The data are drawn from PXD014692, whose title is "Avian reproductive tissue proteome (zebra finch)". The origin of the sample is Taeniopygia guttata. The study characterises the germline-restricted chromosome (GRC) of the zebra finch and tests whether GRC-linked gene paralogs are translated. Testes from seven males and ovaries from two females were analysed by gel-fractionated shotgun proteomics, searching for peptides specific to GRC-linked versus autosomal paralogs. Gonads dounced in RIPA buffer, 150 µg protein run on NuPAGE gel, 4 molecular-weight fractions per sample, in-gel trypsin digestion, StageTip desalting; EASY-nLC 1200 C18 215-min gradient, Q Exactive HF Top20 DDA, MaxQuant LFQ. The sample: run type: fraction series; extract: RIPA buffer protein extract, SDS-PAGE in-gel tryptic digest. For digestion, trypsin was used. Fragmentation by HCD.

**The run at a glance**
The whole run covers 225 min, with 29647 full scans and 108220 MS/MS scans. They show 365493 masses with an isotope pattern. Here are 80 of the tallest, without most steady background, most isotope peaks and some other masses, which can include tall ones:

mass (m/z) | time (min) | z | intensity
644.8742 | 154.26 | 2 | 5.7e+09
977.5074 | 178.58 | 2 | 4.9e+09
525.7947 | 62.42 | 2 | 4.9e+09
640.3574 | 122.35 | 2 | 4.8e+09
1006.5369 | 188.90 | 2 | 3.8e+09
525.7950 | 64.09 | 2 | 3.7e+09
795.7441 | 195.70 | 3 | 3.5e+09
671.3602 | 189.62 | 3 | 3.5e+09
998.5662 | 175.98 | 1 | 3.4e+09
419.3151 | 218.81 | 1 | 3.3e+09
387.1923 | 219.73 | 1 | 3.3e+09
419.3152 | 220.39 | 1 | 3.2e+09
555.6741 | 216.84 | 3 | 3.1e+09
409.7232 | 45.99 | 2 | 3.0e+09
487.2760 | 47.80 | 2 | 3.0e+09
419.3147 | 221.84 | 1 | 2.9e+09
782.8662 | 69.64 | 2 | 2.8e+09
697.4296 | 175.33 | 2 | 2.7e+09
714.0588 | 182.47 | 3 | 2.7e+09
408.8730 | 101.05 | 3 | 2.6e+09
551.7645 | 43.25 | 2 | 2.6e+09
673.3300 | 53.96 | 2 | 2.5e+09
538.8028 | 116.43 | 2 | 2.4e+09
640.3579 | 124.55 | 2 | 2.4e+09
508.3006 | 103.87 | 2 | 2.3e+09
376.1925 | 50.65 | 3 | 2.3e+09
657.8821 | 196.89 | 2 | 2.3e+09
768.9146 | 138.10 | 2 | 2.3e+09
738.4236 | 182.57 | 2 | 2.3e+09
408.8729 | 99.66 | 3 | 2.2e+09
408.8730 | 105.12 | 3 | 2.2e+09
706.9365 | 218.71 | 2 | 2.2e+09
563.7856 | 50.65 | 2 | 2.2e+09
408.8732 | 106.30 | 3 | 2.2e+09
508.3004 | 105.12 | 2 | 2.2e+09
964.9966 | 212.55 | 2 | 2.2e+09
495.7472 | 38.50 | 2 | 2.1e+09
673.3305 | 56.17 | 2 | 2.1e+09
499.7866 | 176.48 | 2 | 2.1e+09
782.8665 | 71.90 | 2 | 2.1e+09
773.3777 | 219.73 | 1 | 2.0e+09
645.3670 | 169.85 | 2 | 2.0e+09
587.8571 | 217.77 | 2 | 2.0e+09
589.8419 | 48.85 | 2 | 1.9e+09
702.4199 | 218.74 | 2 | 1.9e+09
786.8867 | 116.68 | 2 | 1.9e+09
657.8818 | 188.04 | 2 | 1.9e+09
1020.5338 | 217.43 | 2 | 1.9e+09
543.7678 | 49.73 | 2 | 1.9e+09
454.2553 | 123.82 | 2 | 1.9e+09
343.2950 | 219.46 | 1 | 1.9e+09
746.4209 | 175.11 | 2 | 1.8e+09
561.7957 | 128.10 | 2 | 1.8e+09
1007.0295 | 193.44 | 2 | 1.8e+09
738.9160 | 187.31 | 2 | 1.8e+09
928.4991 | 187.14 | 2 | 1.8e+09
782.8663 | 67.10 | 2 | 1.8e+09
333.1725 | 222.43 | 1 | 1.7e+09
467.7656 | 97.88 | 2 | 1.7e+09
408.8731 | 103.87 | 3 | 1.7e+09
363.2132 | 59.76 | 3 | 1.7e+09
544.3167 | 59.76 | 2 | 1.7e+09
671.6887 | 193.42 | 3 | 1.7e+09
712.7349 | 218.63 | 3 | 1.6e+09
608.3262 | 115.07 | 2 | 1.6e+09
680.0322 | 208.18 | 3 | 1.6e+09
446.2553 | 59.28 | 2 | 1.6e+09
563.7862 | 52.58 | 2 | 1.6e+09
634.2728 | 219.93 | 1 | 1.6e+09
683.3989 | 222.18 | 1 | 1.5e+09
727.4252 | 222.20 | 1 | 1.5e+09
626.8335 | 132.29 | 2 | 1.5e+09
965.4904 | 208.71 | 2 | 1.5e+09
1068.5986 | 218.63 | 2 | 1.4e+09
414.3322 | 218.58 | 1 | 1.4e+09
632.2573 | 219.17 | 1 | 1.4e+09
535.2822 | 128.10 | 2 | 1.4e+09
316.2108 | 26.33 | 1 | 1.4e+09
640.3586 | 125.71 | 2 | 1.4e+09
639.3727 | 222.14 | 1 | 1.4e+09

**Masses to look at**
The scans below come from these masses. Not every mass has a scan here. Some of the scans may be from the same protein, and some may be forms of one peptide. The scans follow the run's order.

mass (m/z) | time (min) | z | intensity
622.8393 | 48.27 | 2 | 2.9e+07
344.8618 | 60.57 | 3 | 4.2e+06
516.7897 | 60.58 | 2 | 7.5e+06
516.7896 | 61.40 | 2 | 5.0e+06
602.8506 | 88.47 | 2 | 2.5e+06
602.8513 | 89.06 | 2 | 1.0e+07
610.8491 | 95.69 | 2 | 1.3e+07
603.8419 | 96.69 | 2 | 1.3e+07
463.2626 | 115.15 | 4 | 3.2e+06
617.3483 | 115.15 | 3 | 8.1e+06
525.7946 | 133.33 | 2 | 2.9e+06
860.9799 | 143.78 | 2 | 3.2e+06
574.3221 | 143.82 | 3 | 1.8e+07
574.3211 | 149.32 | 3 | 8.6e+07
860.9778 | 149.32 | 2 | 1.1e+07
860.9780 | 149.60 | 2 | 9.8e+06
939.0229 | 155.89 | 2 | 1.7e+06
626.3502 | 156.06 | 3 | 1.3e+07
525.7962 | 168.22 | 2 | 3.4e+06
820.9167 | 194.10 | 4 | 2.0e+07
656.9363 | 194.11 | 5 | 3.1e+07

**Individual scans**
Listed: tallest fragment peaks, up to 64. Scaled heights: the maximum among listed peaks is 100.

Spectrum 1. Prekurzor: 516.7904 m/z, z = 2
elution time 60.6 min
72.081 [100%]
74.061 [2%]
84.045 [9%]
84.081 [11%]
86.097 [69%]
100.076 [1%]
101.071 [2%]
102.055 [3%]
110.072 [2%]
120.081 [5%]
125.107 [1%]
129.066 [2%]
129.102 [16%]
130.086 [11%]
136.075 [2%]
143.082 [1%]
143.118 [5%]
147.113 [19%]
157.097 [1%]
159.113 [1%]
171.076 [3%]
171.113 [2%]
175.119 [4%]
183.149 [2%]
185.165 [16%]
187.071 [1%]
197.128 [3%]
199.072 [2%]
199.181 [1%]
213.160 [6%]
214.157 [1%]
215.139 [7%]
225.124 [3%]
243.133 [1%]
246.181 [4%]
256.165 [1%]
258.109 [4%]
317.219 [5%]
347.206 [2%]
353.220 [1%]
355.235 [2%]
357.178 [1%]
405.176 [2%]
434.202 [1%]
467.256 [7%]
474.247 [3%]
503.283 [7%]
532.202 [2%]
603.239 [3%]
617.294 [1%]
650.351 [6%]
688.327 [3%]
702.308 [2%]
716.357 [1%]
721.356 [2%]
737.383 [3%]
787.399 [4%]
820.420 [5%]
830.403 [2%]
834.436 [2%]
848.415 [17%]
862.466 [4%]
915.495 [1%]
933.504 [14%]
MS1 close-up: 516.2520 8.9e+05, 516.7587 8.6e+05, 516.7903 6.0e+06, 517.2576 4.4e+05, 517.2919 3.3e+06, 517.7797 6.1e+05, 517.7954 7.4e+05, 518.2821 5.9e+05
Candidate peptides: {"VLT(-h2o)SFGEAVK": "90%"}
From: Hemoglobin subunit beta (B5G106) (or a close relative)
Marked peaks:
72.081 [100%] [immonium V]
74.061 [2%] [?]
84.045 [9%] [immonium E-H2O]
84.081 [11%] [immonium K-NH3]
86.097 [69%] [immonium L/I]
100.076 [1%] [?]
101.071 [2%] [?]
102.055 [3%] [immonium E]
110.072 [2%] [?]
120.081 [5%] [immonium F]
125.107 [1%] [?]
129.066 [2%] [?]
129.102 [16%] [y1-H2O]
130.086 [11%] [y1-NH3]
136.075 [2%] [?]
143.082 [1%] [internal T(-h2o)S-CO]
143.118 [5%] [internal AV-CO]
147.113 [19%] [y1]
157.097 [1%] [?]
159.113 [1%] [?]
171.076 [3%] [internal T(-h2o)S]
171.113 [2%] [internal AV]
175.119 [4%] [?]
183.149 [2%] [?]
185.165 [16%] [a2]
187.071 [1%] [internal GE]
197.128 [3%] [internal LT(-h2o)]
199.072 [2%] [?]
199.181 [1%] [?]
213.160 [6%] [b2]
214.157 [1%] [?]
215.139 [7%] [?]
225.124 [3%] [?]
243.133 [1%] [?]
246.181 [4%] [y2]
256.165 [1%] [?]
258.109 [4%] [internal GEA]
317.219 [5%] [y3]
347.206 [2%] [?]
353.220 [1%] [?]
355.235 [2%] [?]
357.178 [1%] [internal GEAV]
405.176 [2%] [internal FGEA]
434.202 [1%] [?]
467.256 [7%] [y9^2]
474.247 [3%] [?]
503.283 [7%] [y5]
532.202 [2%] [?]
603.239 [3%] [?]
617.294 [1%] [?]
650.351 [6%] [y6]
688.327 [3%] [?]
702.308 [2%] [?]
716.357 [1%] [b7]
721.356 [2%] [?]
737.383 [3%] [y7]
787.399 [4%] [b8]
820.420 [5%] [y8]
830.403 [2%] [?]
834.436 [2%] [?]
848.415 [17%] [?]
862.466 [4%] [?]
915.495 [1%] [y9-H2O]
933.504 [14%] [y9]

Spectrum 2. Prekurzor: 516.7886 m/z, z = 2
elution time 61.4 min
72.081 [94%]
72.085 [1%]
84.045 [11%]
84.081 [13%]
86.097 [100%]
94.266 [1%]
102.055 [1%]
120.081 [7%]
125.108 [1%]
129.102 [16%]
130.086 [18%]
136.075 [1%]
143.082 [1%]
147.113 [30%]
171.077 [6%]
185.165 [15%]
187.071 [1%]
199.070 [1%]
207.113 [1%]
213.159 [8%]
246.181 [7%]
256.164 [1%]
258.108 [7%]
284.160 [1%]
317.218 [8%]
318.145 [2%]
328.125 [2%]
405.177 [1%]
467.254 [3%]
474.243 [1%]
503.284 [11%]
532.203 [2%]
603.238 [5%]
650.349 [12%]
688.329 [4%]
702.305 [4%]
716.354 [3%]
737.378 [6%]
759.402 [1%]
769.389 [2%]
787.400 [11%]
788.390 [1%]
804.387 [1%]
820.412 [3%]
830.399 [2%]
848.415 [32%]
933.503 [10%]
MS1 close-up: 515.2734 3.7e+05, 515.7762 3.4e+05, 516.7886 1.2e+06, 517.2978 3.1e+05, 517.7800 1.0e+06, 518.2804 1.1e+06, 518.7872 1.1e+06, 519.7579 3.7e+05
The same precursor as scan 1. Recurring here: scan 1's y2, y3, y5, y6, y7, y8, y9 and y9^2.
Candidate peptides: {"VLT(-h2o)SFGEAVK": "90%"}
From: Hemoglobin subunit beta (B5G106) (or a close relative)
Marked peaks:
72.081 [94%] [immonium V]
72.085 [1%] [?]
84.045 [11%] [immonium E-H2O]
84.081 [13%] [immonium K-NH3]
86.097 [100%] [immonium L/I]
94.266 [1%] [?]
102.055 [1%] [immonium E]
120.081 [7%] [immonium F]
125.108 [1%] [?]
129.102 [16%] [y1-H2O]
130.086 [18%] [y1-NH3]
136.075 [1%] [?]
143.082 [1%] [internal T(-h2o)S-CO]
147.113 [30%] [y1]
171.077 [6%] [internal T(-h2o)S]
185.165 [15%] [a2]
187.071 [1%] [internal GE]
199.070 [1%] [?]
207.113 [1%] [?]
213.159 [8%] [b2]
246.181 [7%] [y2]
256.164 [1%] [?]
258.108 [7%] [internal GEA]
284.160 [1%] [internal LT(-h2o)S]
317.218 [8%] [y3]
318.145 [2%] [internal T(-h2o)SF]
328.125 [2%] [?]
405.177 [1%] [internal FGEA]
467.254 [3%] [y9^2]
474.243 [1%] [?]
503.284 [11%] [y5]
532.203 [2%] [?]
603.238 [5%] [?]
650.349 [12%] [y6]
688.329 [4%] [?]
702.305 [4%] [?]
716.354 [3%] [b7]
737.378 [6%] [y7]
759.402 [1%] [a8]
769.389 [2%] [b8-H2O]
787.400 [11%] [b8]
788.390 [1%] [?]
804.387 [1%] [?]
820.412 [3%] [y8]
830.399 [2%] [?]
848.415 [32%] [?]
933.503 [10%] [y9]

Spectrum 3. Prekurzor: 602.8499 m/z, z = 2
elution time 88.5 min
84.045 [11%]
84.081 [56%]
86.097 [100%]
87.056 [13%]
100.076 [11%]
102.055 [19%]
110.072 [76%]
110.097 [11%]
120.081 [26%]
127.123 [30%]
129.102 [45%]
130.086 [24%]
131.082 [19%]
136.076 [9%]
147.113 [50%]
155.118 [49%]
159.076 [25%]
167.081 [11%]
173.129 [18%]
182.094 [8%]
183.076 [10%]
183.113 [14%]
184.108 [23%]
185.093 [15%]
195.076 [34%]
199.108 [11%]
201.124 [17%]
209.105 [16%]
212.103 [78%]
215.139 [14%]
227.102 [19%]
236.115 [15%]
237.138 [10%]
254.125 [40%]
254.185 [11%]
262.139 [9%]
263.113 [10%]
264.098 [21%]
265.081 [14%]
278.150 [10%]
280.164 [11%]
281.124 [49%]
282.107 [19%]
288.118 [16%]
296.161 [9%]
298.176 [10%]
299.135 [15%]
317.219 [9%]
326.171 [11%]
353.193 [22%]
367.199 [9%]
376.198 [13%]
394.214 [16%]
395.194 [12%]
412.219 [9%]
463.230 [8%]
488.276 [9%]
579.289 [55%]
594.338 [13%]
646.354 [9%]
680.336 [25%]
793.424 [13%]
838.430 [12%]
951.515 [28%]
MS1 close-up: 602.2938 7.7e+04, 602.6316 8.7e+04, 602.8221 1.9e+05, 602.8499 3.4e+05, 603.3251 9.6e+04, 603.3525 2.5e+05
Candidate peptides: {"(+26)-KVLTSFGEAVK": "55%"}
From: Hemoglobin subunit beta (B5G106) (or a close relative), if the peptide is right
Marked peaks:
84.045 [11%] [immonium E-H2O]
84.081 [56%] [immonium K-NH3]
86.097 [100%] [immonium L/I]
87.056 [13%] [?]
100.076 [11%] [?]
102.055 [19%] [immonium E]
110.072 [76%] [?]
110.097 [11%] [?]
120.081 [26%] [immonium F]
127.123 [30%] [a1]
129.102 [45%] [y1-H2O]
130.086 [24%] [y1-NH3]
131.082 [19%] [?]
136.076 [9%] [?]
147.113 [50%] [y1]
155.118 [49%] [b1]
159.076 [25%] [?]
167.081 [11%] [?]
173.129 [18%] [?]
182.094 [8%] [?]
183.076 [10%] [?]
183.113 [14%] [?]
184.108 [23%] [?]
185.093 [15%] [?]
195.076 [34%] [?]
199.108 [11%] [?]
201.124 [17%] [?]
209.105 [16%] [?]
212.103 [78%] [?]
215.139 [14%] [?]
227.102 [19%] [?]
236.115 [15%] [?]
237.138 [10%] [?]
254.125 [40%] [?]
254.185 [11%] [b2]
262.139 [9%] [?]
263.113 [10%] [?]
264.098 [21%] [?]
265.081 [14%] [?]
278.150 [10%] [?]
280.164 [11%] [?]
281.124 [49%] [?]
282.107 [19%] [?]
288.118 [16%] [?]
296.161 [9%] [?]
298.176 [10%] [?]
299.135 [15%] [?]
317.219 [9%] [y3]
326.171 [11%] [?]
353.193 [22%] [?]
367.199 [9%] [?]
376.198 [13%] [?]
394.214 [16%] [?]
395.194 [12%] [?]
412.219 [9%] [?]
463.230 [8%] [?]
488.276 [9%] [?]
579.289 [55%] [?]
594.338 [13%] [precursor-NH3^2]
646.354 [9%] [?]
680.336 [25%] [?]
793.424 [13%] [?]
838.430 [12%] [y8]
951.515 [28%] [y9]

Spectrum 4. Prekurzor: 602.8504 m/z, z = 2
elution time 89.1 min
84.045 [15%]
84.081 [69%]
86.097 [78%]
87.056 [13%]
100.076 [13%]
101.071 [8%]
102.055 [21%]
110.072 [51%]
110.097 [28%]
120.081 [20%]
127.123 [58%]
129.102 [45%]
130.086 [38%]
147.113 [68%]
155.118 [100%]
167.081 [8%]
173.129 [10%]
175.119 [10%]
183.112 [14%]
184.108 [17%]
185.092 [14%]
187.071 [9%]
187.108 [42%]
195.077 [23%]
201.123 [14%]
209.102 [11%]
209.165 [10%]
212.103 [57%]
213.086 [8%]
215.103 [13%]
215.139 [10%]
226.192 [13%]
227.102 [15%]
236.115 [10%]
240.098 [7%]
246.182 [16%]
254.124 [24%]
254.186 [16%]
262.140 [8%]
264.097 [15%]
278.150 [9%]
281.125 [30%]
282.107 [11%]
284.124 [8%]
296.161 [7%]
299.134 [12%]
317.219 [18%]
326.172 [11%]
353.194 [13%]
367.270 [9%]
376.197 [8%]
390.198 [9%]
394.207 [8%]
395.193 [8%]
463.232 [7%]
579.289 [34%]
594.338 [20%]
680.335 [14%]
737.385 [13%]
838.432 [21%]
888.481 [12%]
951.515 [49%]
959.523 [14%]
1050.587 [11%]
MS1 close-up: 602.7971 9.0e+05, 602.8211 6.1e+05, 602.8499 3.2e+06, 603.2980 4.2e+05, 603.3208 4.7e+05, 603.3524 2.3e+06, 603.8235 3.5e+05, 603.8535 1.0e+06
Relative to scan 1, the neutral mass is about 172.12 Da heavier. Shared peaks include that scan's y1, y2, y3 and y7. Shifted by that mass: that scan's b7 to 888.481 (b8 here), b8 to 959.523 (b9 here).
Candidate peptides: {"(+26)-KVLTSFGEAVK": "90%"}
From: Hemoglobin subunit beta (B5G106) (or a close relative)
Marked peaks:
84.045 [15%] [immonium E-H2O]
84.081 [69%] [immonium K-NH3]
86.097 [78%] [immonium L/I]
87.056 [13%] [?]
100.076 [13%] [?]
101.071 [8%] [?]
102.055 [21%] [immonium E]
110.072 [51%] [?]
110.097 [28%] [?]
120.081 [20%] [immonium F]
127.123 [58%] [a1]
129.102 [45%] [y1-H2O]
130.086 [38%] [y1-NH3]
147.113 [68%] [y1]
155.118 [100%] [b1]
167.081 [8%] [?]
173.129 [10%] [?]
175.119 [10%] [?]
183.112 [14%] [?]
184.108 [17%] [?]
185.092 [14%] [?]
187.071 [9%] [internal GE]
187.108 [42%] [?]
195.077 [23%] [?]
201.123 [14%] [?]
209.102 [11%] [?]
209.165 [10%] [?]
212.103 [57%] [?]
213.086 [8%] [?]
215.103 [13%] [?]
215.139 [10%] [internal LT]
226.192 [13%] [a2]
227.102 [15%] [?]
236.115 [10%] [?]
240.098 [7%] [?]
246.182 [16%] [y2]
254.124 [24%] [?]
254.186 [16%] [b2]
262.140 [8%] [?]
264.097 [15%] [?]
278.150 [9%] [?]
281.125 [30%] [?]
282.107 [11%] [?]
284.124 [8%] [?]
296.161 [7%] [?]
299.134 [12%] [?]
317.219 [18%] [y3]
326.172 [11%] [?]
353.194 [13%] [?]
367.270 [9%] [b3]
376.197 [8%] [?]
390.198 [9%] [?]
394.207 [8%] [?]
395.193 [8%] [?]
463.232 [7%] [?]
579.289 [34%] [?]
594.338 [20%] [precursor-NH3^2]
680.335 [14%] [?]
737.385 [13%] [y7]
838.432 [21%] [y8]
888.481 [12%] [b8]
951.515 [49%] [y9]
959.523 [14%] [b9]
1050.587 [11%] [y10]

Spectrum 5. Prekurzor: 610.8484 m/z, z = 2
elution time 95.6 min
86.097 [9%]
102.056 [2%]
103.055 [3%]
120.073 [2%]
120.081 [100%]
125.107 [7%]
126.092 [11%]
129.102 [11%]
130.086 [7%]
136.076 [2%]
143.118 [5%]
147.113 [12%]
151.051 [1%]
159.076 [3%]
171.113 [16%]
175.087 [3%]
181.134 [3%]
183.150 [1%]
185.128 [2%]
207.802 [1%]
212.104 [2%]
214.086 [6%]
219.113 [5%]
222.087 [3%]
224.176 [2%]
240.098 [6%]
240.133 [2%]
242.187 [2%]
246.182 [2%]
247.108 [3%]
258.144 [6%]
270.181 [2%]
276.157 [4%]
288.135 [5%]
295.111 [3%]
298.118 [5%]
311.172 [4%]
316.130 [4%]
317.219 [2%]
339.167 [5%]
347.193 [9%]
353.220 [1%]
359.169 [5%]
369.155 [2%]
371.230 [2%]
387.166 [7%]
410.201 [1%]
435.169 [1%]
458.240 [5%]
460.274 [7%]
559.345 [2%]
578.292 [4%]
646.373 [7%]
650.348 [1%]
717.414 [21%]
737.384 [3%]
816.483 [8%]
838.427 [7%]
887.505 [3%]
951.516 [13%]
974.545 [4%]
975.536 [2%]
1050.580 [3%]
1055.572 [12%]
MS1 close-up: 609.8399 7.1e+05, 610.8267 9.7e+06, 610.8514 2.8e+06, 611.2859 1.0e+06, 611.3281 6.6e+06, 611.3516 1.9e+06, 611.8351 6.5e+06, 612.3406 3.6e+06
Against scan 4, this peptide measures about 16.00 Da heavier. Shared peaks include that scan's y1, y2, y3, y7, y8, y9 and y10. Moved by the same mass: that scan's b1 to 171.113, b2 to 270.181.
Candidate peptides: {"(ac)-KVLTSFGEAVK": "85%", "K(ac)VLTSFGEAVK": "5%"}
The doubt is over which residue is modified.
From: Hemoglobin subunit beta (B5G106) (or a close relative)
Marked peaks for the first candidate:
86.097 [9%] [immonium L/I]
102.056 [2%] [immonium E]
103.055 [3%] [?]
120.073 [2%] [?]
120.081 [100%] [immonium F]
125.107 [7%] [?]
126.092 [11%] [?]
129.102 [11%] [y1-H2O]
130.086 [7%] [y1-NH3]
136.076 [2%] [?]
143.118 [5%] [a1]
147.113 [12%] [y1]
151.051 [1%] [?]
159.076 [3%] [?]
171.113 [16%] [b1]
175.087 [3%] [?]
181.134 [3%] [?]
183.150 [1%] [?]
185.128 [2%] [?]
207.802 [1%] [?]
212.104 [2%] [?]
214.086 [6%] [?]
219.113 [5%] [?]
222.087 [3%] [?]
224.176 [2%] [?]
240.098 [6%] [?]
240.133 [2%] [?]
242.187 [2%] [a2]
246.182 [2%] [y2]
247.108 [3%] [?]
258.144 [6%] [?]
270.181 [2%] [b2]
276.157 [4%] [?]
288.135 [5%] [?]
295.111 [3%] [?]
298.118 [5%] [?]
311.172 [4%] [?]
316.130 [4%] [?]
317.219 [2%] [y3]
339.167 [5%] [?]
347.193 [9%] [?]
353.220 [1%] [?]
359.169 [5%] [?]
369.155 [2%] [?]
371.230 [2%] [?]
387.166 [7%] [?]
410.201 [1%] [?]
435.169 [1%] [?]
458.240 [5%] [?]
460.274 [7%] [?]
559.345 [2%] [?]
578.292 [4%] [?]
646.373 [7%] [?]
650.348 [1%] [y6]
717.414 [21%] [?]
737.384 [3%] [y7]
816.483 [8%] [?]
838.427 [7%] [y8]
887.505 [3%] [?]
951.516 [13%] [y9]
974.545 [4%] [?]
975.536 [2%] [?]
1050.580 [3%] [y10]
1055.572 [12%] [?]

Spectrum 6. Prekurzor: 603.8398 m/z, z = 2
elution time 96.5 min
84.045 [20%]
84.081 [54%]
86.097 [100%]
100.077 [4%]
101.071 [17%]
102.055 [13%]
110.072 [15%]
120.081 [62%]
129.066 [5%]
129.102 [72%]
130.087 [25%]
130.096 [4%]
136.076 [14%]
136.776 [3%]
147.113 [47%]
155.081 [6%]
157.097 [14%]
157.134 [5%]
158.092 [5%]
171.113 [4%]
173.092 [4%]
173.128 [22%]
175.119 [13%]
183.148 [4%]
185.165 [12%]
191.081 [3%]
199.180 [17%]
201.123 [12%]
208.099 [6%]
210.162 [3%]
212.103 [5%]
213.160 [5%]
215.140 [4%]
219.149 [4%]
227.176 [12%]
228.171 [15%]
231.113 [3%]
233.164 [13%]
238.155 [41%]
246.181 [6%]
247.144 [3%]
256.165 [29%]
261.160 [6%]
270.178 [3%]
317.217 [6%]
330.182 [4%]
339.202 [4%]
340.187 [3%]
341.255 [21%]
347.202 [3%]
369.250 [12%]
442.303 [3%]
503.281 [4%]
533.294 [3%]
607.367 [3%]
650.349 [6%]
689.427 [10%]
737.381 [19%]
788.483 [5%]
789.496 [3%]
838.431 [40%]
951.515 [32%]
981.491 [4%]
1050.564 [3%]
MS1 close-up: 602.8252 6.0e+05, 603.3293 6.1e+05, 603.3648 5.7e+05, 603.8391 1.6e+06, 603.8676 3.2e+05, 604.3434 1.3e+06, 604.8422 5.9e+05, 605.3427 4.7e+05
Compared with scan 4, this peptide measures about 1.98 Da heavier. Shared peaks include scan 4's y1, y2, y3, y7, y8 and y9. Shifted by that mass: scan 4's b2 to 256.165, b3 to 369.250.
Candidate peptides: {"K(fo)VLTSFGEAVK": "50%", "(fo)-KVLTSFGEAVK": "35%"}
The doubt is over which residue is modified.
From: Hemoglobin subunit beta (B5G106) (or a close relative)
Marked peaks for the first candidate:
84.045 [20%] [immonium E-H2O]
84.081 [54%] [immonium K-NH3]
86.097 [100%] [immonium L/I]
100.077 [4%] [?]
101.071 [17%] [?]
102.055 [13%] [immonium E]
110.072 [15%] [?]
120.081 [62%] [immonium F]
129.066 [5%] [?]
129.102 [72%] [a1]
130.087 [25%] [y1-NH3]
130.096 [4%] [?]
136.076 [14%] [?]
136.776 [3%] [?]
147.113 [47%] [y1]
155.081 [6%] [?]
157.097 [14%] [?]
157.134 [5%] [?]
158.092 [5%] [?]
171.113 [4%] [internal AV]
173.092 [4%] [?]
173.128 [22%] [?]
175.119 [13%] [?]
183.148 [4%] [?]
185.165 [12%] [internal VL-CO]
191.081 [3%] [?]
199.180 [17%] [?]
201.123 [12%] [?]
208.099 [6%] [?]
210.162 [3%] [?]
212.103 [5%] [?]
213.160 [5%] [internal VL]
215.140 [4%] [internal LT]
219.149 [4%] [?]
227.176 [12%] [?]
228.171 [15%] [a2]
231.113 [3%] [?]
233.164 [13%] [?]
238.155 [41%] [b2-H2O]
246.181 [6%] [y2]
247.144 [3%] [?]
256.165 [29%] [b2]
261.160 [6%] [?]
270.178 [3%] [?]
317.217 [6%] [y3]
330.182 [4%] [?]
339.202 [4%] [?]
340.187 [3%] [?]
341.255 [21%] [a3]
347.202 [3%] [?]
369.250 [12%] [b3]
442.303 [3%] [?]
503.281 [4%] [y5]
533.294 [3%] [?]
607.367 [3%] [?]
650.349 [6%] [y6]
689.427 [10%] [?]
737.381 [19%] [y7]
788.483 [5%] [?]
789.496 [3%] [?]
838.431 [40%] [y8]
951.515 [32%] [y9]
981.491 [4%] [?]
1050.564 [3%] [?]

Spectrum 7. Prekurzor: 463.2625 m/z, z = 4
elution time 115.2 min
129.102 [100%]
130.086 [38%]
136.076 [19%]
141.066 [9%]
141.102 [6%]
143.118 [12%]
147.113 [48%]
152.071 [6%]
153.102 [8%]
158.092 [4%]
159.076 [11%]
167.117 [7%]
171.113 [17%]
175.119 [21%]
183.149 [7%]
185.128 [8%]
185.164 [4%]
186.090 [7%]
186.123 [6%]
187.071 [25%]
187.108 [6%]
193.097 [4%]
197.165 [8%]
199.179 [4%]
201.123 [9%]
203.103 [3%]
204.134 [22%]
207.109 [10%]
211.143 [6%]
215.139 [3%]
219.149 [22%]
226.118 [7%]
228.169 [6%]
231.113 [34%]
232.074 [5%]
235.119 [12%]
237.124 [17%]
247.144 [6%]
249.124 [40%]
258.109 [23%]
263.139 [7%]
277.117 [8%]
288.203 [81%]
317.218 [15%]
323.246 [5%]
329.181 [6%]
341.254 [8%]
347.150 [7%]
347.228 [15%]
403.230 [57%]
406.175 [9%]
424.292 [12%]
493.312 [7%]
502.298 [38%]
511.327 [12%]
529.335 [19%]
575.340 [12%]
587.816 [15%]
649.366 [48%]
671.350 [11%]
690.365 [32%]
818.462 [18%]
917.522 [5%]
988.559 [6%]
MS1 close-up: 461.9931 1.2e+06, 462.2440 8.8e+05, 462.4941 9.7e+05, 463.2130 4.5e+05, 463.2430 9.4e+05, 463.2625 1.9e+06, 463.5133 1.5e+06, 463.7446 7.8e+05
Candidate peptides: {"KVLTSFGEAVKN(deam)LDSIK": "99%"}
From: Hemoglobin subunit beta (B5G106) (or a close relative)
Marked peaks:
129.102 [100%] [y1-H2O]
130.086 [38%] [y1-NH3]
136.076 [19%] [?]
141.066 [9%] [?]
141.102 [6%] [?]
143.118 [12%] [?]
147.113 [48%] [y1]
152.071 [6%] [?]
153.102 [8%] [?]
158.092 [4%] [?]
159.076 [11%] [?]
167.117 [7%] [?]
171.113 [17%] [?]
175.119 [21%] [?]
183.149 [7%] [?]
185.128 [8%] [?]
185.164 [4%] [?]
186.090 [7%] [?]
186.123 [6%] [?]
187.071 [25%] [?]
187.108 [6%] [?]
193.097 [4%] [?]
197.165 [8%] [?]
199.179 [4%] [?]
201.123 [9%] [?]
203.103 [3%] [?]
204.134 [22%] [?]
207.109 [10%] [?]
211.143 [6%] [b2-NH3]
215.139 [3%] [?]
219.149 [22%] [?]
226.118 [7%] [?]
228.169 [6%] [b2]
231.113 [34%] [?]
232.074 [5%] [?]
235.119 [12%] [?]
237.124 [17%] [?]
247.144 [6%] [?]
249.124 [40%] [?]
258.109 [23%] [internal GEA]
263.139 [7%] [?]
277.117 [8%] [?]
288.203 [81%] [?]
317.218 [15%] [?]
323.246 [5%] [b3-H2O]
329.181 [6%] [?]
341.254 [8%] [b3]
347.150 [7%] [?]
347.228 [15%] [y3]
403.230 [57%] [?]
406.175 [9%] [?]
424.292 [12%] [b4-H2O]
493.312 [7%] [?]
502.298 [38%] [?]
511.327 [12%] [b5-H2O]
529.335 [19%] [b5]
575.340 [12%] [y5]
587.816 [15%] [y11^2]
649.366 [48%] [?]
671.350 [11%] [?]
690.365 [32%] [y6]
818.462 [18%] [y7]
917.522 [5%] [y8]
988.559 [6%] [y9]

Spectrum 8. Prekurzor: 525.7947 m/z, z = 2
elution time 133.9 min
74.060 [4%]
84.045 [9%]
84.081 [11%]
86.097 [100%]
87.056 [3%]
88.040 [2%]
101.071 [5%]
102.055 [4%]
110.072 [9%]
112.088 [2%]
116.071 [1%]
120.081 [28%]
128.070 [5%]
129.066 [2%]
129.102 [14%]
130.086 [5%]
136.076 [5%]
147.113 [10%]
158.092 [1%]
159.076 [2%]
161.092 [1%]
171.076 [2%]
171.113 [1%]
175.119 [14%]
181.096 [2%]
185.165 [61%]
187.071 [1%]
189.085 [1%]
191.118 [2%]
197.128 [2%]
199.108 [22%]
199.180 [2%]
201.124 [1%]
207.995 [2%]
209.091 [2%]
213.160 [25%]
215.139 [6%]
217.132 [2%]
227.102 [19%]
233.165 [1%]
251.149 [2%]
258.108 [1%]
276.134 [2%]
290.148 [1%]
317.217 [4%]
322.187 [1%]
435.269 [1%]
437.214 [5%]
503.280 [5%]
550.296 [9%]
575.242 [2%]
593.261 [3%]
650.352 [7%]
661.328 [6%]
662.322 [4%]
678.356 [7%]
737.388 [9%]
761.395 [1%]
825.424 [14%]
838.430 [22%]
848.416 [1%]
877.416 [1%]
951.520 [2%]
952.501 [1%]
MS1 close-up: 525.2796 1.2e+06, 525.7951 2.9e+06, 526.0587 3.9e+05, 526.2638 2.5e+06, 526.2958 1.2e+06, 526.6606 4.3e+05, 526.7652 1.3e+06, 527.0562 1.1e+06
Compared with scan 1, the neutral mass is about 18.01 Da heavier. The peaks in common include scan 1's b2, y1, y3, y5, y6 and y7. Shifted by that mass: that scan's y8 to 838.430, y9 to 951.520.
Candidate peptides: {"VLTSFGEAVK": "99%"}
From: Hemoglobin subunit beta (B5G106) (or a close relative)
Marked peaks:
74.060 [4%] [immonium T]
84.045 [9%] [immonium E-H2O]
84.081 [11%] [immonium K-NH3]
86.097 [100%] [immonium L/I]
87.056 [3%] [?]
88.040 [2%] [?]
101.071 [5%] [?]
102.055 [4%] [immonium E]
110.072 [9%] [?]
112.088 [2%] [?]
116.071 [1%] [?]
120.081 [28%] [immonium F]
128.070 [5%] [?]
129.066 [2%] [?]
129.102 [14%] [y1-H2O]
130.086 [5%] [y1-NH3]
136.076 [5%] [?]
147.113 [10%] [y1]
158.092 [1%] [?]
159.076 [2%] [internal GE-CO]
161.092 [1%] [internal TS-CO]
171.076 [2%] [internal TS-H2O]
171.113 [1%] [internal AV]
175.119 [14%] [?]
181.096 [2%] [?]
185.165 [61%] [a2]
187.071 [1%] [internal GE]
189.085 [1%] [internal TS]
191.118 [2%] [?]
197.128 [2%] [internal LT-H2O]
199.108 [22%] [?]
199.180 [2%] [?]
201.124 [1%] [?]
207.995 [2%] [?]
209.091 [2%] [?]
213.160 [25%] [b2]
215.139 [6%] [internal LT]
217.132 [2%] [?]
227.102 [19%] [?]
233.165 [1%] [?]
251.149 [2%] [?]
258.108 [1%] [internal GEA]
276.134 [2%] [?]
290.148 [1%] [?]
317.217 [4%] [y3]
322.187 [1%] [?]
435.269 [1%] [?]
437.214 [5%] [?]
503.280 [5%] [y5]
550.296 [9%] [?]
575.242 [2%] [?]
593.261 [3%] [?]
650.352 [7%] [y6]
661.328 [6%] [?]
662.322 [4%] [?]
678.356 [7%] [?]
737.388 [9%] [y7]
761.395 [1%] [?]
825.424 [14%] [?]
838.430 [22%] [y8]
848.416 [1%] [?]
877.416 [1%] [?]
951.520 [2%] [y9]
952.501 [1%] [?]

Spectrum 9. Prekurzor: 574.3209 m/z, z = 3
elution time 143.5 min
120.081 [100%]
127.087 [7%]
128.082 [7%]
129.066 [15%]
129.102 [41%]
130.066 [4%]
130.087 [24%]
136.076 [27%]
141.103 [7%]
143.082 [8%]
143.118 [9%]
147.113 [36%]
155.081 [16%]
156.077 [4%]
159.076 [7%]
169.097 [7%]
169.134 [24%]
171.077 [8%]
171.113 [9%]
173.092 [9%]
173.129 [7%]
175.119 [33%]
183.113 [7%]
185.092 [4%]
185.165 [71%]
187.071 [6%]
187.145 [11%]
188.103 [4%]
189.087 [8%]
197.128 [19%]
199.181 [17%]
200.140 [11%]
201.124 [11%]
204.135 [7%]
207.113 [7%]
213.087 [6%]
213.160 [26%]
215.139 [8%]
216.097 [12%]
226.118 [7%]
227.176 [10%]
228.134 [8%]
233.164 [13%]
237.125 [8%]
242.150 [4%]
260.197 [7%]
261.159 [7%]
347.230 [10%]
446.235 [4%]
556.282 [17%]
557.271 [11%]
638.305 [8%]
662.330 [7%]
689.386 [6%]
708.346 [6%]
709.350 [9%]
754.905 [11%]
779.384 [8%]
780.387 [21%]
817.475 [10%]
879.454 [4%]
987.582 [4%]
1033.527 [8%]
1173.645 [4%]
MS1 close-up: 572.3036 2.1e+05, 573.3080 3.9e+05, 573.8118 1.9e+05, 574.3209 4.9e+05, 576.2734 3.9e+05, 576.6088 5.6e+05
Relative to scan 8, this peptide measures about 670.37 Da heavier. Recurring here: that scan's b2 and y1. Moved by the same mass: scan 8's y3 to 987.582 (y9 here), y5 to 1173.645 (y11 here).
Candidate peptides: {"VLTSFGEAVKNLDSIK": "99%"}
From: Hemoglobin subunit beta (B5G106) (or a close relative)
Marked peaks:
120.081 [100%] [immonium F]
127.087 [7%] [?]
128.082 [7%] [?]
129.066 [15%] [?]
129.102 [41%] [y1-H2O]
130.066 [4%] [?]
130.087 [24%] [y1-NH3]
136.076 [27%] [?]
141.103 [7%] [?]
143.082 [8%] [?]
143.118 [9%] [?]
147.113 [36%] [y1]
155.081 [16%] [?]
156.077 [4%] [?]
159.076 [7%] [?]
169.097 [7%] [?]
169.134 [24%] [?]
171.077 [8%] [?]
171.113 [9%] [?]
173.092 [9%] [?]
173.129 [7%] [?]
175.119 [33%] [?]
183.113 [7%] [?]
185.092 [4%] [?]
185.165 [71%] [a2]
187.071 [6%] [?]
187.145 [11%] [?]
188.103 [4%] [?]
189.087 [8%] [?]
197.128 [19%] [?]
199.181 [17%] [?]
200.140 [11%] [?]
201.124 [11%] [?]
204.135 [7%] [?]
207.113 [7%] [?]
213.087 [6%] [?]
213.160 [26%] [b2]
215.139 [8%] [?]
216.097 [12%] [?]
226.118 [7%] [?]
227.176 [10%] [?]
228.134 [8%] [?]
233.164 [13%] [?]
237.125 [8%] [?]
242.150 [4%] [?]
260.197 [7%] [y2]
261.159 [7%] [?]
347.230 [10%] [y3]
446.235 [4%] [?]
556.282 [17%] [?]
557.271 [11%] [?]
638.305 [8%] [?]
662.330 [7%] [?]
689.386 [6%] [y6]
708.346 [6%] [?]
709.350 [9%] [?]
754.905 [11%] [y14^2]
779.384 [8%] [?]
780.387 [21%] [?]
817.475 [10%] [y7]
879.454 [4%] [?]
987.582 [4%] [y9]
1033.527 [8%] [?]
1173.645 [4%] [y11]

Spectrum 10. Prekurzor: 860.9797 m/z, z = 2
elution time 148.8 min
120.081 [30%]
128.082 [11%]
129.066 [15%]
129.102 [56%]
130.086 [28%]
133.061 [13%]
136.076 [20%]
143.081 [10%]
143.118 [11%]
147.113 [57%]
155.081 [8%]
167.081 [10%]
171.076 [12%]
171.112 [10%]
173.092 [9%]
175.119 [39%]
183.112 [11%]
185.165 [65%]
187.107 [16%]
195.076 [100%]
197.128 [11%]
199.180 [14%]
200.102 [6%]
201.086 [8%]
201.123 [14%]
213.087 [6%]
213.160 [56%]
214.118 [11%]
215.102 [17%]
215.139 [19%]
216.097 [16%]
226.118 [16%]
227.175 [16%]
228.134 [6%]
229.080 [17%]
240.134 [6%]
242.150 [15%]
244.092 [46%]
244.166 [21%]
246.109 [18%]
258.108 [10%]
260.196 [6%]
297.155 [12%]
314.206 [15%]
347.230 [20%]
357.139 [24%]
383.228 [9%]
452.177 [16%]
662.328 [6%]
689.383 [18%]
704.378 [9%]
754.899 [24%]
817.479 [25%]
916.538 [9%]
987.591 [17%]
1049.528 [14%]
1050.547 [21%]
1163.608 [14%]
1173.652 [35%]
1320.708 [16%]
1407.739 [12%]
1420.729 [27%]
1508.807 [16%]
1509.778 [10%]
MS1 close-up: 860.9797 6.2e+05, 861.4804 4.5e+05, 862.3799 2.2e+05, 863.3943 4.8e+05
Same neutral mass as scan 9, at another charge, but 5 min later. Recurring here: scan 9's y1, y2, y3, y6, y7, y9, y11 and y14^2.
Candidate peptides: {"VLTSFGEAVKNLDSIK": "99%"}
From: Hemoglobin subunit beta (B5G106) (or a close relative)
Marked peaks:
120.081 [30%] [immonium F]
128.082 [11%] [?]
129.066 [15%] [?]
129.102 [56%] [y1-H2O]
130.086 [28%] [y1-NH3]
133.061 [13%] [?]
136.076 [20%] [?]
143.081 [10%] [?]
143.118 [11%] [?]
147.113 [57%] [y1]
155.081 [8%] [?]
167.081 [10%] [?]
171.076 [12%] [?]
171.112 [10%] [?]
173.092 [9%] [?]
175.119 [39%] [?]
183.112 [11%] [?]
185.165 [65%] [a2]
187.107 [16%] [?]
195.076 [100%] [?]
197.128 [11%] [?]
199.180 [14%] [?]
200.102 [6%] [?]
201.086 [8%] [?]
201.123 [14%] [?]
213.087 [6%] [?]
213.160 [56%] [b2]
214.118 [11%] [?]
215.102 [17%] [?]
215.139 [19%] [?]
216.097 [16%] [?]
226.118 [16%] [?]
227.175 [16%] [?]
228.134 [6%] [?]
229.080 [17%] [?]
240.134 [6%] [?]
242.150 [15%] [?]
244.092 [46%] [?]
244.166 [21%] [?]
246.109 [18%] [?]
258.108 [10%] [internal GEA]
260.196 [6%] [y2]
297.155 [12%] [?]
314.206 [15%] [b3]
347.230 [20%] [y3]
357.139 [24%] [?]
383.228 [9%] [b4-H2O]
452.177 [16%] [?]
662.328 [6%] [?]
689.383 [18%] [y6]
704.378 [9%] [y13^2]
754.899 [24%] [y14^2]
817.479 [25%] [y7]
916.538 [9%] [y8]
987.591 [17%] [y9]
1049.528 [14%] [?]
1050.547 [21%] [?]
1163.608 [14%] [?]
1173.652 [35%] [y11]
1320.708 [16%] [y12]
1407.739 [12%] [y13]
1420.729 [27%] [?]
1508.807 [16%] [y14]
1509.778 [10%] [?]

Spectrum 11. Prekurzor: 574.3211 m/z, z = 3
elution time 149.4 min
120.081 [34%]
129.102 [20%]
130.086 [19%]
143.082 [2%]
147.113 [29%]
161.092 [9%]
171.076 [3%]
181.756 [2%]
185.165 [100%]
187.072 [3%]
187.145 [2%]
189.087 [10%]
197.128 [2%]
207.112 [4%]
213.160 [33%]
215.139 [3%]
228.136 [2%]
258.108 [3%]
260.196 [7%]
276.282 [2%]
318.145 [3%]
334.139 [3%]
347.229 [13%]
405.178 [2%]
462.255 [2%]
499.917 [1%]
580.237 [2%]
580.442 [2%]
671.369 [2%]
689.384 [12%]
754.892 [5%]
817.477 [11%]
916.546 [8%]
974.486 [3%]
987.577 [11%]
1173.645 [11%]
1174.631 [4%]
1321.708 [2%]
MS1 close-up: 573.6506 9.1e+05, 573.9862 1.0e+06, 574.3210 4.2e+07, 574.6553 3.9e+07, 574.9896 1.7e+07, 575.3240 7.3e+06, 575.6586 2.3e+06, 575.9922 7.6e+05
Same precursor as scan 9, but 6 min later. The peaks in common include that scan's b2, y1, y2, y3, y6, y7, y9 and y11.
Candidate peptides: {"VLTSFGEAVKNLDSIK": "99%"}
From: Hemoglobin subunit beta (B5G106) (or a close relative)
Marked peaks:
120.081 [34%] [immonium F]
129.102 [20%] [y1-H2O]
130.086 [19%] [y1-NH3]
143.082 [2%] [?]
147.113 [29%] [y1]
161.092 [9%] [internal TS-CO]
171.076 [3%] [internal TS-H2O]
181.756 [2%] [?]
185.165 [100%] [a2]
187.072 [3%] [internal GE]
187.145 [2%] [internal LT-CO]
189.087 [10%] [internal TS]
197.128 [2%] [internal LT-H2O]
207.112 [4%] [?]
213.160 [33%] [b2]
215.139 [3%] [internal LT]
228.136 [2%] [internal NL]
258.108 [3%] [internal GEA]
260.196 [7%] [y2]
276.282 [2%] [?]
318.145 [3%] [?]
334.139 [3%] [internal FGE]
347.229 [13%] [y3]
405.178 [2%] [internal FGEA]
462.255 [2%] [y4]
499.917 [1%] [?]
580.237 [2%] [?]
580.442 [2%] [?]
671.369 [2%] [y6-H2O]
689.384 [12%] [y6]
754.892 [5%] [?]
817.477 [11%] [y7]
916.546 [8%] [y8]
974.486 [3%] [?]
987.577 [11%] [y9]
1173.645 [11%] [y11]
1174.631 [4%] [?]
1321.708 [2%] [?]

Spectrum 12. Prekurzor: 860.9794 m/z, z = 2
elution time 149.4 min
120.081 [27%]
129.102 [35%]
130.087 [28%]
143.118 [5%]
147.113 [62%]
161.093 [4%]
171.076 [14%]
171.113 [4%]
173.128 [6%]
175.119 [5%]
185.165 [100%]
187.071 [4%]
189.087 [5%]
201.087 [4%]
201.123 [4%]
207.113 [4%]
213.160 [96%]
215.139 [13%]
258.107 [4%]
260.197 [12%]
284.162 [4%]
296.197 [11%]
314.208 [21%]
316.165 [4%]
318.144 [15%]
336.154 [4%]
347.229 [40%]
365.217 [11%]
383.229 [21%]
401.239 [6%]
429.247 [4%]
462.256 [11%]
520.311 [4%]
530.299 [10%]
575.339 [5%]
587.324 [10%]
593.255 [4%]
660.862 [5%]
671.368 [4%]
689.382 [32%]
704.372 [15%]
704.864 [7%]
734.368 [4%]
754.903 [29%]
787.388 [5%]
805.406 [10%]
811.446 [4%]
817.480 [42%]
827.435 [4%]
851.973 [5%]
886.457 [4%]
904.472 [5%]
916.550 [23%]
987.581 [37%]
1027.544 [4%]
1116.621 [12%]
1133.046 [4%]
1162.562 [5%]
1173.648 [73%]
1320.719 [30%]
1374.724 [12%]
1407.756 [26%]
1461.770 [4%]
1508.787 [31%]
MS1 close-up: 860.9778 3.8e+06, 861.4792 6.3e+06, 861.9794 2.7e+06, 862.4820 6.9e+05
The same precursor as scan 10. Shared peaks include scan 10's y8, y9, y11, y12, y13, y13^2, y14 and y14^2.
Candidate peptides: {"VLTSFGEAVKNLDSIK": "99%"}
From: Hemoglobin subunit beta (B5G106) (or a close relative)
Marked peaks:
120.081 [27%] [immonium F]
129.102 [35%] [y1-H2O]
130.087 [28%] [y1-NH3]
143.118 [5%] [internal AV-CO]
147.113 [62%] [y1]
161.093 [4%] [internal TS-CO]
171.076 [14%] [internal TS-H2O]
171.113 [4%] [internal AV]
173.128 [6%] [internal SI-CO]
175.119 [5%] [?]
185.165 [100%] [a2]
187.071 [4%] [internal GE]
189.087 [5%] [internal TS]
201.087 [4%] [internal EA]
201.123 [4%] [internal SI]
207.113 [4%] [?]
213.160 [96%] [b2]
215.139 [13%] [internal LT]
258.107 [4%] [internal GEA]
260.197 [12%] [y2]
284.162 [4%] [?]
296.197 [11%] [b3-H2O]
314.208 [21%] [b3]
316.165 [4%] [?]
318.144 [15%] [internal TSF-H2O]
336.154 [4%] [internal TSF]
347.229 [40%] [y3]
365.217 [11%] [?]
383.229 [21%] [b4-H2O]
401.239 [6%] [b4]
429.247 [4%] [?]
462.256 [11%] [y4]
520.311 [4%] [?]
530.299 [10%] [b5-H2O]
575.339 [5%] [y5]
587.324 [10%] [y11^2]
593.255 [4%] [?]
660.862 [5%] [y12^2]
671.368 [4%] [y6-H2O]
689.382 [32%] [y6]
704.372 [15%] [y13^2]
704.864 [7%] [?]
734.368 [4%] [b7]
754.903 [29%] [y14^2]
787.388 [5%] [b8-H2O]
805.406 [10%] [b8]
811.446 [4%] [y15^2]
817.480 [42%] [y7]
827.435 [4%] [?]
851.973 [5%] [precursor-H2O^2]
886.457 [4%] [b9-H2O]
904.472 [5%] [b9]
916.550 [23%] [y8]
987.581 [37%] [y9]
1027.544 [4%] [?]
1116.621 [12%] [y10]
1133.046 [4%] [?]
1162.562 [5%] [?]
1173.648 [73%] [y11]
1320.719 [30%] [y12]
1374.724 [12%] [b13]
1407.756 [26%] [y13]
1461.770 [4%] [b14]
1508.787 [31%] [y14]

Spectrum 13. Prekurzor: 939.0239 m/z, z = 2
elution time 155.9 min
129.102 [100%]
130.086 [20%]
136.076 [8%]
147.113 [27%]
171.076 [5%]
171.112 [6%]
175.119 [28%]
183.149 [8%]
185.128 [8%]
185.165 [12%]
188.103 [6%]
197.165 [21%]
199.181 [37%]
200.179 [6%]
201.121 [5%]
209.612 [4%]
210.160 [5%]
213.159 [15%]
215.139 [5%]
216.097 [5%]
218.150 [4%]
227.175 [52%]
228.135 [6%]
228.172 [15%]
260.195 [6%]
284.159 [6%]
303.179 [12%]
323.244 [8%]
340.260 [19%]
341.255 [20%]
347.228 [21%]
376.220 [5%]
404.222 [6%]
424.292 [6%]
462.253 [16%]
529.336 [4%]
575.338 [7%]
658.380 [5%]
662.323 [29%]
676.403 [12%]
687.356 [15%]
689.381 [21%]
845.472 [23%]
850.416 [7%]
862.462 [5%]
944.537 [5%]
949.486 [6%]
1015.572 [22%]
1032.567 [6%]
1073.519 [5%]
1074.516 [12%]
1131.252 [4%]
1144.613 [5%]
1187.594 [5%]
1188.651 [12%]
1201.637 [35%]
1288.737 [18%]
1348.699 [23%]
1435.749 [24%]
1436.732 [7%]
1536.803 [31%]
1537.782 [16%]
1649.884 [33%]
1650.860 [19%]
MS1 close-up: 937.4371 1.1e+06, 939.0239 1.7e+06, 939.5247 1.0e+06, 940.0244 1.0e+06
Against scan 7, the neutral mass is about 27.01 Da heavier. The peaks in common include scan 7's b2, b3, b5, y1, y3 and y5. Moved by the same mass: scan 7's y7 to 845.472, y8 to 944.537, y9 to 1015.572.
Candidate peptides: {"KVLTSFGEAVK(fo)NLDSIK": "90%"}
From: Hemoglobin subunit beta (B5G106) (or a close relative)
Marked peaks:
129.102 [100%] [y1-H2O]
130.086 [20%] [y1-NH3]
136.076 [8%] [?]
147.113 [27%] [y1]
171.076 [5%] [?]
171.112 [6%] [internal AV]
175.119 [28%] [?]
183.149 [8%] [?]
185.128 [8%] [?]
185.165 [12%] [internal VL-CO]
188.103 [6%] [?]
197.165 [21%] [?]
199.181 [37%] [?]
200.179 [6%] [a2]
201.121 [5%] [internal SI]
209.612 [4%] [?]
210.160 [5%] [b2-H2O]
213.159 [15%] [internal VL]
215.139 [5%] [internal LT]
216.097 [5%] [?]
218.150 [4%] [?]
227.175 [52%] [?]
228.135 [6%] [internal NL]
228.172 [15%] [b2]
260.195 [6%] [y2]
284.159 [6%] [?]
303.179 [12%] [?]
323.244 [8%] [b3-H2O]
340.260 [19%] [?]
341.255 [20%] [b3]
347.228 [21%] [y3]
376.220 [5%] [?]
404.222 [6%] [?]
424.292 [6%] [b4-H2O]
462.253 [16%] [y4]
529.336 [4%] [b5]
575.338 [7%] [y5]
658.380 [5%] [b6-H2O]
662.323 [29%] [?]
676.403 [12%] [b6]
687.356 [15%] [?]
689.381 [21%] [y6]
845.472 [23%] [y7]
850.416 [7%] [?]
862.462 [5%] [b8]
944.537 [5%] [y8]
949.486 [6%] [?]
1015.572 [22%] [y9]
1032.567 [6%] [b10]
1073.519 [5%] [?]
1074.516 [12%] [?]
1131.252 [4%] [?]
1144.613 [5%] [y10]
1187.594 [5%] [?]
1188.651 [12%] [b11]
1201.637 [35%] [y11]
1288.737 [18%] [?]
1348.699 [23%] [y12]
1435.749 [24%] [y13]
1436.732 [7%] [?]
1536.803 [31%] [y14]
1537.782 [16%] [?]
1649.884 [33%] [y15]
1650.860 [19%] [?]

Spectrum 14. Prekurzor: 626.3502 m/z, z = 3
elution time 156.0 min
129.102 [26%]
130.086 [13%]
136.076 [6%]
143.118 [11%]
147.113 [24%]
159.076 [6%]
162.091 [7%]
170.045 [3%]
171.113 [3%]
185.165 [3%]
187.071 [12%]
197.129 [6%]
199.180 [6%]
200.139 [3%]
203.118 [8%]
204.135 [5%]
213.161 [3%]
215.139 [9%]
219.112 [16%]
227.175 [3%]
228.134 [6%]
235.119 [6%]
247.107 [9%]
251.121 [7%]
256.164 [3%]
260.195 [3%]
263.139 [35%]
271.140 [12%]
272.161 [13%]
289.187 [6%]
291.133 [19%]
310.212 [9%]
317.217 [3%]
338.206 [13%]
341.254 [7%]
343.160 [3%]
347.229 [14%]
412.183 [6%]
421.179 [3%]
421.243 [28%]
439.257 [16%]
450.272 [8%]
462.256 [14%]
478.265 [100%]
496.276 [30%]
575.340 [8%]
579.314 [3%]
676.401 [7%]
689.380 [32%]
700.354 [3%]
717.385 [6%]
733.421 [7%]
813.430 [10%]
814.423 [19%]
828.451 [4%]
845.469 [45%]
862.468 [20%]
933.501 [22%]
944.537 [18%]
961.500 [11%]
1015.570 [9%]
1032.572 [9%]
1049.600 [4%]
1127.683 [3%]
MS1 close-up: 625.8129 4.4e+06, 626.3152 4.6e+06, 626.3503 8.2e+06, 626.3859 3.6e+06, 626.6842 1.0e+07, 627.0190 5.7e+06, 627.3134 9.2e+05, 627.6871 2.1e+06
Same neutral mass as scan 13, in a different charge state and at about the same time. Shared peaks include scan 13's y2, y3, y4, y5, y6, y7, y8 and y9.
Candidate peptides: {"KVLTSFGEAVK(fo)NLDSIK": "90%"}
From: Hemoglobin subunit beta (B5G106) (or a close relative)
Marked peaks:
129.102 [26%] [y1-H2O]
130.086 [13%] [y1-NH3]
136.076 [6%] [?]
143.118 [11%] [?]
147.113 [24%] [y1]
159.076 [6%] [?]
162.091 [7%] [?]
170.045 [3%] [?]
171.113 [3%] [?]
185.165 [3%] [?]
187.071 [12%] [?]
197.129 [6%] [?]
199.180 [6%] [?]
200.139 [3%] [?]
203.118 [8%] [?]
204.135 [5%] [?]
213.161 [3%] [?]
215.139 [9%] [?]
219.112 [16%] [?]
227.175 [3%] [?]
228.134 [6%] [?]
235.119 [6%] [?]
247.107 [9%] [?]
251.121 [7%] [?]
256.164 [3%] [b5-H2O^2]
260.195 [3%] [y2]
263.139 [35%] [?]
271.140 [12%] [?]
272.161 [13%] [?]
289.187 [6%] [?]
291.133 [19%] [?]
310.212 [9%] [?]
317.217 [3%] [?]
338.206 [13%] [?]
341.254 [7%] [b3]
343.160 [3%] [internal NLD]
347.229 [14%] [y3]
412.183 [6%] [?]
421.179 [3%] [?]
421.243 [28%] [?]
439.257 [16%] [?]
450.272 [8%] [?]
462.256 [14%] [y4]
478.265 [100%] [?]
496.276 [30%] [?]
575.340 [8%] [y5]
579.314 [3%] [?]
676.401 [7%] [b6]
689.380 [32%] [y6]
700.354 [3%] [?]
717.385 [6%] [?]
733.421 [7%] [b7]
813.430 [10%] [?]
814.423 [19%] [?]
828.451 [4%] [y7-NH3]
845.469 [45%] [y7]
862.468 [20%] [b8]
933.501 [22%] [b9]
944.537 [18%] [y8]
961.500 [11%] [?]
1015.570 [9%] [y9]
1032.572 [9%] [b10]
1049.600 [4%] [?]
1127.683 [3%] [?]

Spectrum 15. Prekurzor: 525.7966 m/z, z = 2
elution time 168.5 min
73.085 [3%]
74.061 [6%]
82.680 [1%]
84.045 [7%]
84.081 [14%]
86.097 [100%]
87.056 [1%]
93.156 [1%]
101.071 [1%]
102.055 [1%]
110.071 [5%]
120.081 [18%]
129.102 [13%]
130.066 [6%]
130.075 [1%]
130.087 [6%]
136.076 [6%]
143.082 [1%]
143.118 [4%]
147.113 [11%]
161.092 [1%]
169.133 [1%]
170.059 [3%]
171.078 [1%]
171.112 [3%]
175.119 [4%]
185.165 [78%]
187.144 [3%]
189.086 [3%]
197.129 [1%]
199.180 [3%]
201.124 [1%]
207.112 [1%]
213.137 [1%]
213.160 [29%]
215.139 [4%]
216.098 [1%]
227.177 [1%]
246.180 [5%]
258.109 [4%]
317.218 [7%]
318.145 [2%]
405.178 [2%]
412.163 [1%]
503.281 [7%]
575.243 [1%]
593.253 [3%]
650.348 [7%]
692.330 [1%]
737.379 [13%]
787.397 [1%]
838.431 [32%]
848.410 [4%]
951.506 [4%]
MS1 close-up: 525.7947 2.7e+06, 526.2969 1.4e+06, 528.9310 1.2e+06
The same precursor as scan 8, but 35 min later. Recurring here: scan 8's b2, y1, y3, y5, y6, y7, y8 and y9.
Candidate peptides: {"VLTSFGEAVK": "99%"}
From: Hemoglobin subunit beta (B5G106) (or a close relative)
Marked peaks:
73.085 [3%] [?]
74.061 [6%] [immonium T]
82.680 [1%] [?]
84.045 [7%] [immonium E-H2O]
84.081 [14%] [immonium K-NH3]
86.097 [100%] [immonium L/I]
87.056 [1%] [?]
93.156 [1%] [?]
101.071 [1%] [?]
102.055 [1%] [immonium E]
110.071 [5%] [?]
120.081 [18%] [immonium F]
129.102 [13%] [y1-H2O]
130.066 [6%] [?]
130.075 [1%] [?]
130.087 [6%] [y1-NH3]
136.076 [6%] [?]
143.082 [1%] [?]
143.118 [4%] [internal AV-CO]
147.113 [11%] [y1]
161.092 [1%] [internal TS-CO]
169.133 [1%] [?]
170.059 [3%] [?]
171.078 [1%] [internal TS-H2O]
171.112 [3%] [internal AV]
175.119 [4%] [?]
185.165 [78%] [a2]
187.144 [3%] [internal LT-CO]
189.086 [3%] [internal TS]
197.129 [1%] [internal LT-H2O]
199.180 [3%] [?]
201.124 [1%] [?]
207.112 [1%] [?]
213.137 [1%] [?]
213.160 [29%] [b2]
215.139 [4%] [internal LT]
216.098 [1%] [?]
227.177 [1%] [?]
246.180 [5%] [y2]
258.109 [4%] [internal GEA]
317.218 [7%] [y3]
318.145 [2%] [?]
405.178 [2%] [internal FGEA]
412.163 [1%] [?]
503.281 [7%] [y5]
575.243 [1%] [?]
593.253 [3%] [?]
650.348 [7%] [y6]
692.330 [1%] [?]
737.379 [13%] [y7]
787.397 [1%] [b8-H2O]
838.431 [32%] [y8]
848.410 [4%] [?]
951.506 [4%] [y9]

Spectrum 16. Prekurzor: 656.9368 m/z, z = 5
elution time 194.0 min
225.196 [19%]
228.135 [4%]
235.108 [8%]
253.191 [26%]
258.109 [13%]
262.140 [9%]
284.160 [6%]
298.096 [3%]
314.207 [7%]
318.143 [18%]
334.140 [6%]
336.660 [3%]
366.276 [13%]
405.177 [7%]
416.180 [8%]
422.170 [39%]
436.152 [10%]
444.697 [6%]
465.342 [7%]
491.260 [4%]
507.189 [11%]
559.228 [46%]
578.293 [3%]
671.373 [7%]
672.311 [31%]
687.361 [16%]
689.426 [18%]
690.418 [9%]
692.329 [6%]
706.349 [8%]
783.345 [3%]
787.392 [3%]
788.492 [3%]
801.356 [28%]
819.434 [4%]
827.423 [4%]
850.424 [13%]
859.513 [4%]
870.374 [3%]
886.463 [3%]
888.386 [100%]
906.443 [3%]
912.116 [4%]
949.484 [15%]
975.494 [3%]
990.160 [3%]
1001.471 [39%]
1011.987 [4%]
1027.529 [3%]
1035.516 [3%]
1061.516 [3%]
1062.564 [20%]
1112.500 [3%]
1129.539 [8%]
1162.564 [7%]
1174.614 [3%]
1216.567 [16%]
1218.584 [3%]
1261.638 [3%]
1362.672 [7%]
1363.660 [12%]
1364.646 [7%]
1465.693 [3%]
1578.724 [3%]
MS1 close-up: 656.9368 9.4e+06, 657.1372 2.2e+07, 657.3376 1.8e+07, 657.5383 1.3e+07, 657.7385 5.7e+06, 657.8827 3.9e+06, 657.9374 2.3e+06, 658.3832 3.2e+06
Candidate peptides: {"VLTSFGEAVKNLDSIKNTFSQLSELHC(cam)DK": "90%"}
From: Hemoglobin subunit beta (B5G106) (or a close relative)
Marked peaks:
225.196 [19%] [?]
228.135 [4%] [internal NL]
235.108 [8%] [internal SF]
253.191 [26%] [?]
258.109 [13%] [internal GEA]
262.140 [9%] [y2]
284.160 [6%] [?]
298.096 [3%] [internal HC(cam)]
314.207 [7%] [b3]
318.143 [18%] [?]
334.140 [6%] [internal FGE]
336.660 [3%] [y5^2]
366.276 [13%] [?]
405.177 [7%] [internal FGEA]
416.180 [8%] [?]
422.170 [39%] [y3]
436.152 [10%] [?]
444.697 [6%] [y7^2]
465.342 [7%] [?]
491.260 [4%] [internal KNTF]
507.189 [11%] [?]
559.228 [46%] [y4]
578.293 [3%] [?]
671.373 [7%] [?]
672.311 [31%] [y5]
687.361 [16%] [?]
689.426 [18%] [?]
690.418 [9%] [?]
692.329 [6%] [?]
706.349 [8%] [?]
783.345 [3%] [y6-H2O]
787.392 [3%] [b8-H2O]
788.492 [3%] [?]
801.356 [28%] [y6]
819.434 [4%] [?]
827.423 [4%] [?]
850.424 [13%] [?]
859.513 [4%] [?]
870.374 [3%] [y7-H2O]
886.463 [3%] [b9-H2O]
888.386 [100%] [y7]
906.443 [3%] [?]
912.116 [4%] [?]
949.484 [15%] [?]
975.494 [3%] [?]
990.160 [3%] [?]
1001.471 [39%] [y8]
1011.987 [4%] [?]
1027.529 [3%] [?]
1035.516 [3%] [?]
1061.516 [3%] [?]
1062.564 [20%] [?]
1112.500 [3%] [y9-NH3]
1129.539 [8%] [y9]
1162.564 [7%] [?]
1174.614 [3%] [?]
1216.567 [16%] [y10]
1218.584 [3%] [?]
1261.638 [3%] [?]
1362.672 [7%] [?]
1363.660 [12%] [?]
1364.646 [7%] [?]
1465.693 [3%] [?]
1578.724 [3%] [y13]

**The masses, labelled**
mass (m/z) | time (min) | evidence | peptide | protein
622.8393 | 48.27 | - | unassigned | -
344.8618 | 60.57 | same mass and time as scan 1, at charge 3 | VLT(-h2o)SFGEAVK | Hemoglobin subunit beta (B5G106) (or a close relative)
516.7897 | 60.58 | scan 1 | VLT(-h2o)SFGEAVK | Hemoglobin subunit beta (B5G106) (or a close relative)
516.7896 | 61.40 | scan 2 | VLT(-h2o)SFGEAVK | Hemoglobin subunit beta (B5G106) (or a close relative)
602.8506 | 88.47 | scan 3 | (+26)-KVLTSFGEAVK (uncertain) | Hemoglobin subunit beta (B5G106) (or a close relative), if the peptide is right
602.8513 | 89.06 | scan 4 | (+26)-KVLTSFGEAVK | Hemoglobin subunit beta (B5G106) (or a close relative)
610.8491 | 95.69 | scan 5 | (ac)-KVLTSFGEAVK (site uncertain) | Hemoglobin subunit beta (B5G106) (or a close relative)
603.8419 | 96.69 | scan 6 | K(fo)VLTSFGEAVK (site uncertain) | Hemoglobin subunit beta (B5G106) (or a close relative)
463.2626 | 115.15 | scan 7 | KVLTSFGEAVKN(deam)LDSIK | Hemoglobin subunit beta (B5G106) (or a close relative)
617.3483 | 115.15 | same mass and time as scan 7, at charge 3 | KVLTSFGEAVKN(deam)LDSIK | Hemoglobin subunit beta (B5G106) (or a close relative)
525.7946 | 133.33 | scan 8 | VLTSFGEAVK | Hemoglobin subunit beta (B5G106) (or a close relative)
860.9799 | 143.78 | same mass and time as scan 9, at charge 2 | VLTSFGEAVKNLDSIK | Hemoglobin subunit beta (B5G106) (or a close relative)
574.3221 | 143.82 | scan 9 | VLTSFGEAVKNLDSIK | Hemoglobin subunit beta (B5G106) (or a close relative)
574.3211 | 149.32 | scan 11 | VLTSFGEAVKNLDSIK | Hemoglobin subunit beta (B5G106) (or a close relative)
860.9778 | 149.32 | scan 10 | VLTSFGEAVKNLDSIK | Hemoglobin subunit beta (B5G106) (or a close relative)
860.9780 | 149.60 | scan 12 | VLTSFGEAVKNLDSIK | Hemoglobin subunit beta (B5G106) (or a close relative)
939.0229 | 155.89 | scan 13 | KVLTSFGEAVK(fo)NLDSIK | Hemoglobin subunit beta (B5G106) (or a close relative)
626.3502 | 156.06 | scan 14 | KVLTSFGEAVK(fo)NLDSIK | Hemoglobin subunit beta (B5G106) (or a close relative)
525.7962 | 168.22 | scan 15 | VLTSFGEAVK | Hemoglobin subunit beta (B5G106) (or a close relative)
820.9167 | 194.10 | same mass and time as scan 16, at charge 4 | VLTSFGEAVKNLDSIKNTFSQLSELHC(cam)DK | Hemoglobin subunit beta (B5G106) (or a close relative)
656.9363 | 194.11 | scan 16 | VLTSFGEAVKNLDSIKNTFSQLSELHC(cam)DK | Hemoglobin subunit beta (B5G106) (or a close relative)

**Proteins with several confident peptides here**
- Scans 1, 2, 4, 5, 6, 7, 8, 9, 10, 11, 12, 13, 14, 15 and 16: 5 peptides of Hemoglobin subunit beta (B5G106). These scans cover residues 67-96 of its 147 residues. Scan 3 may belong here too.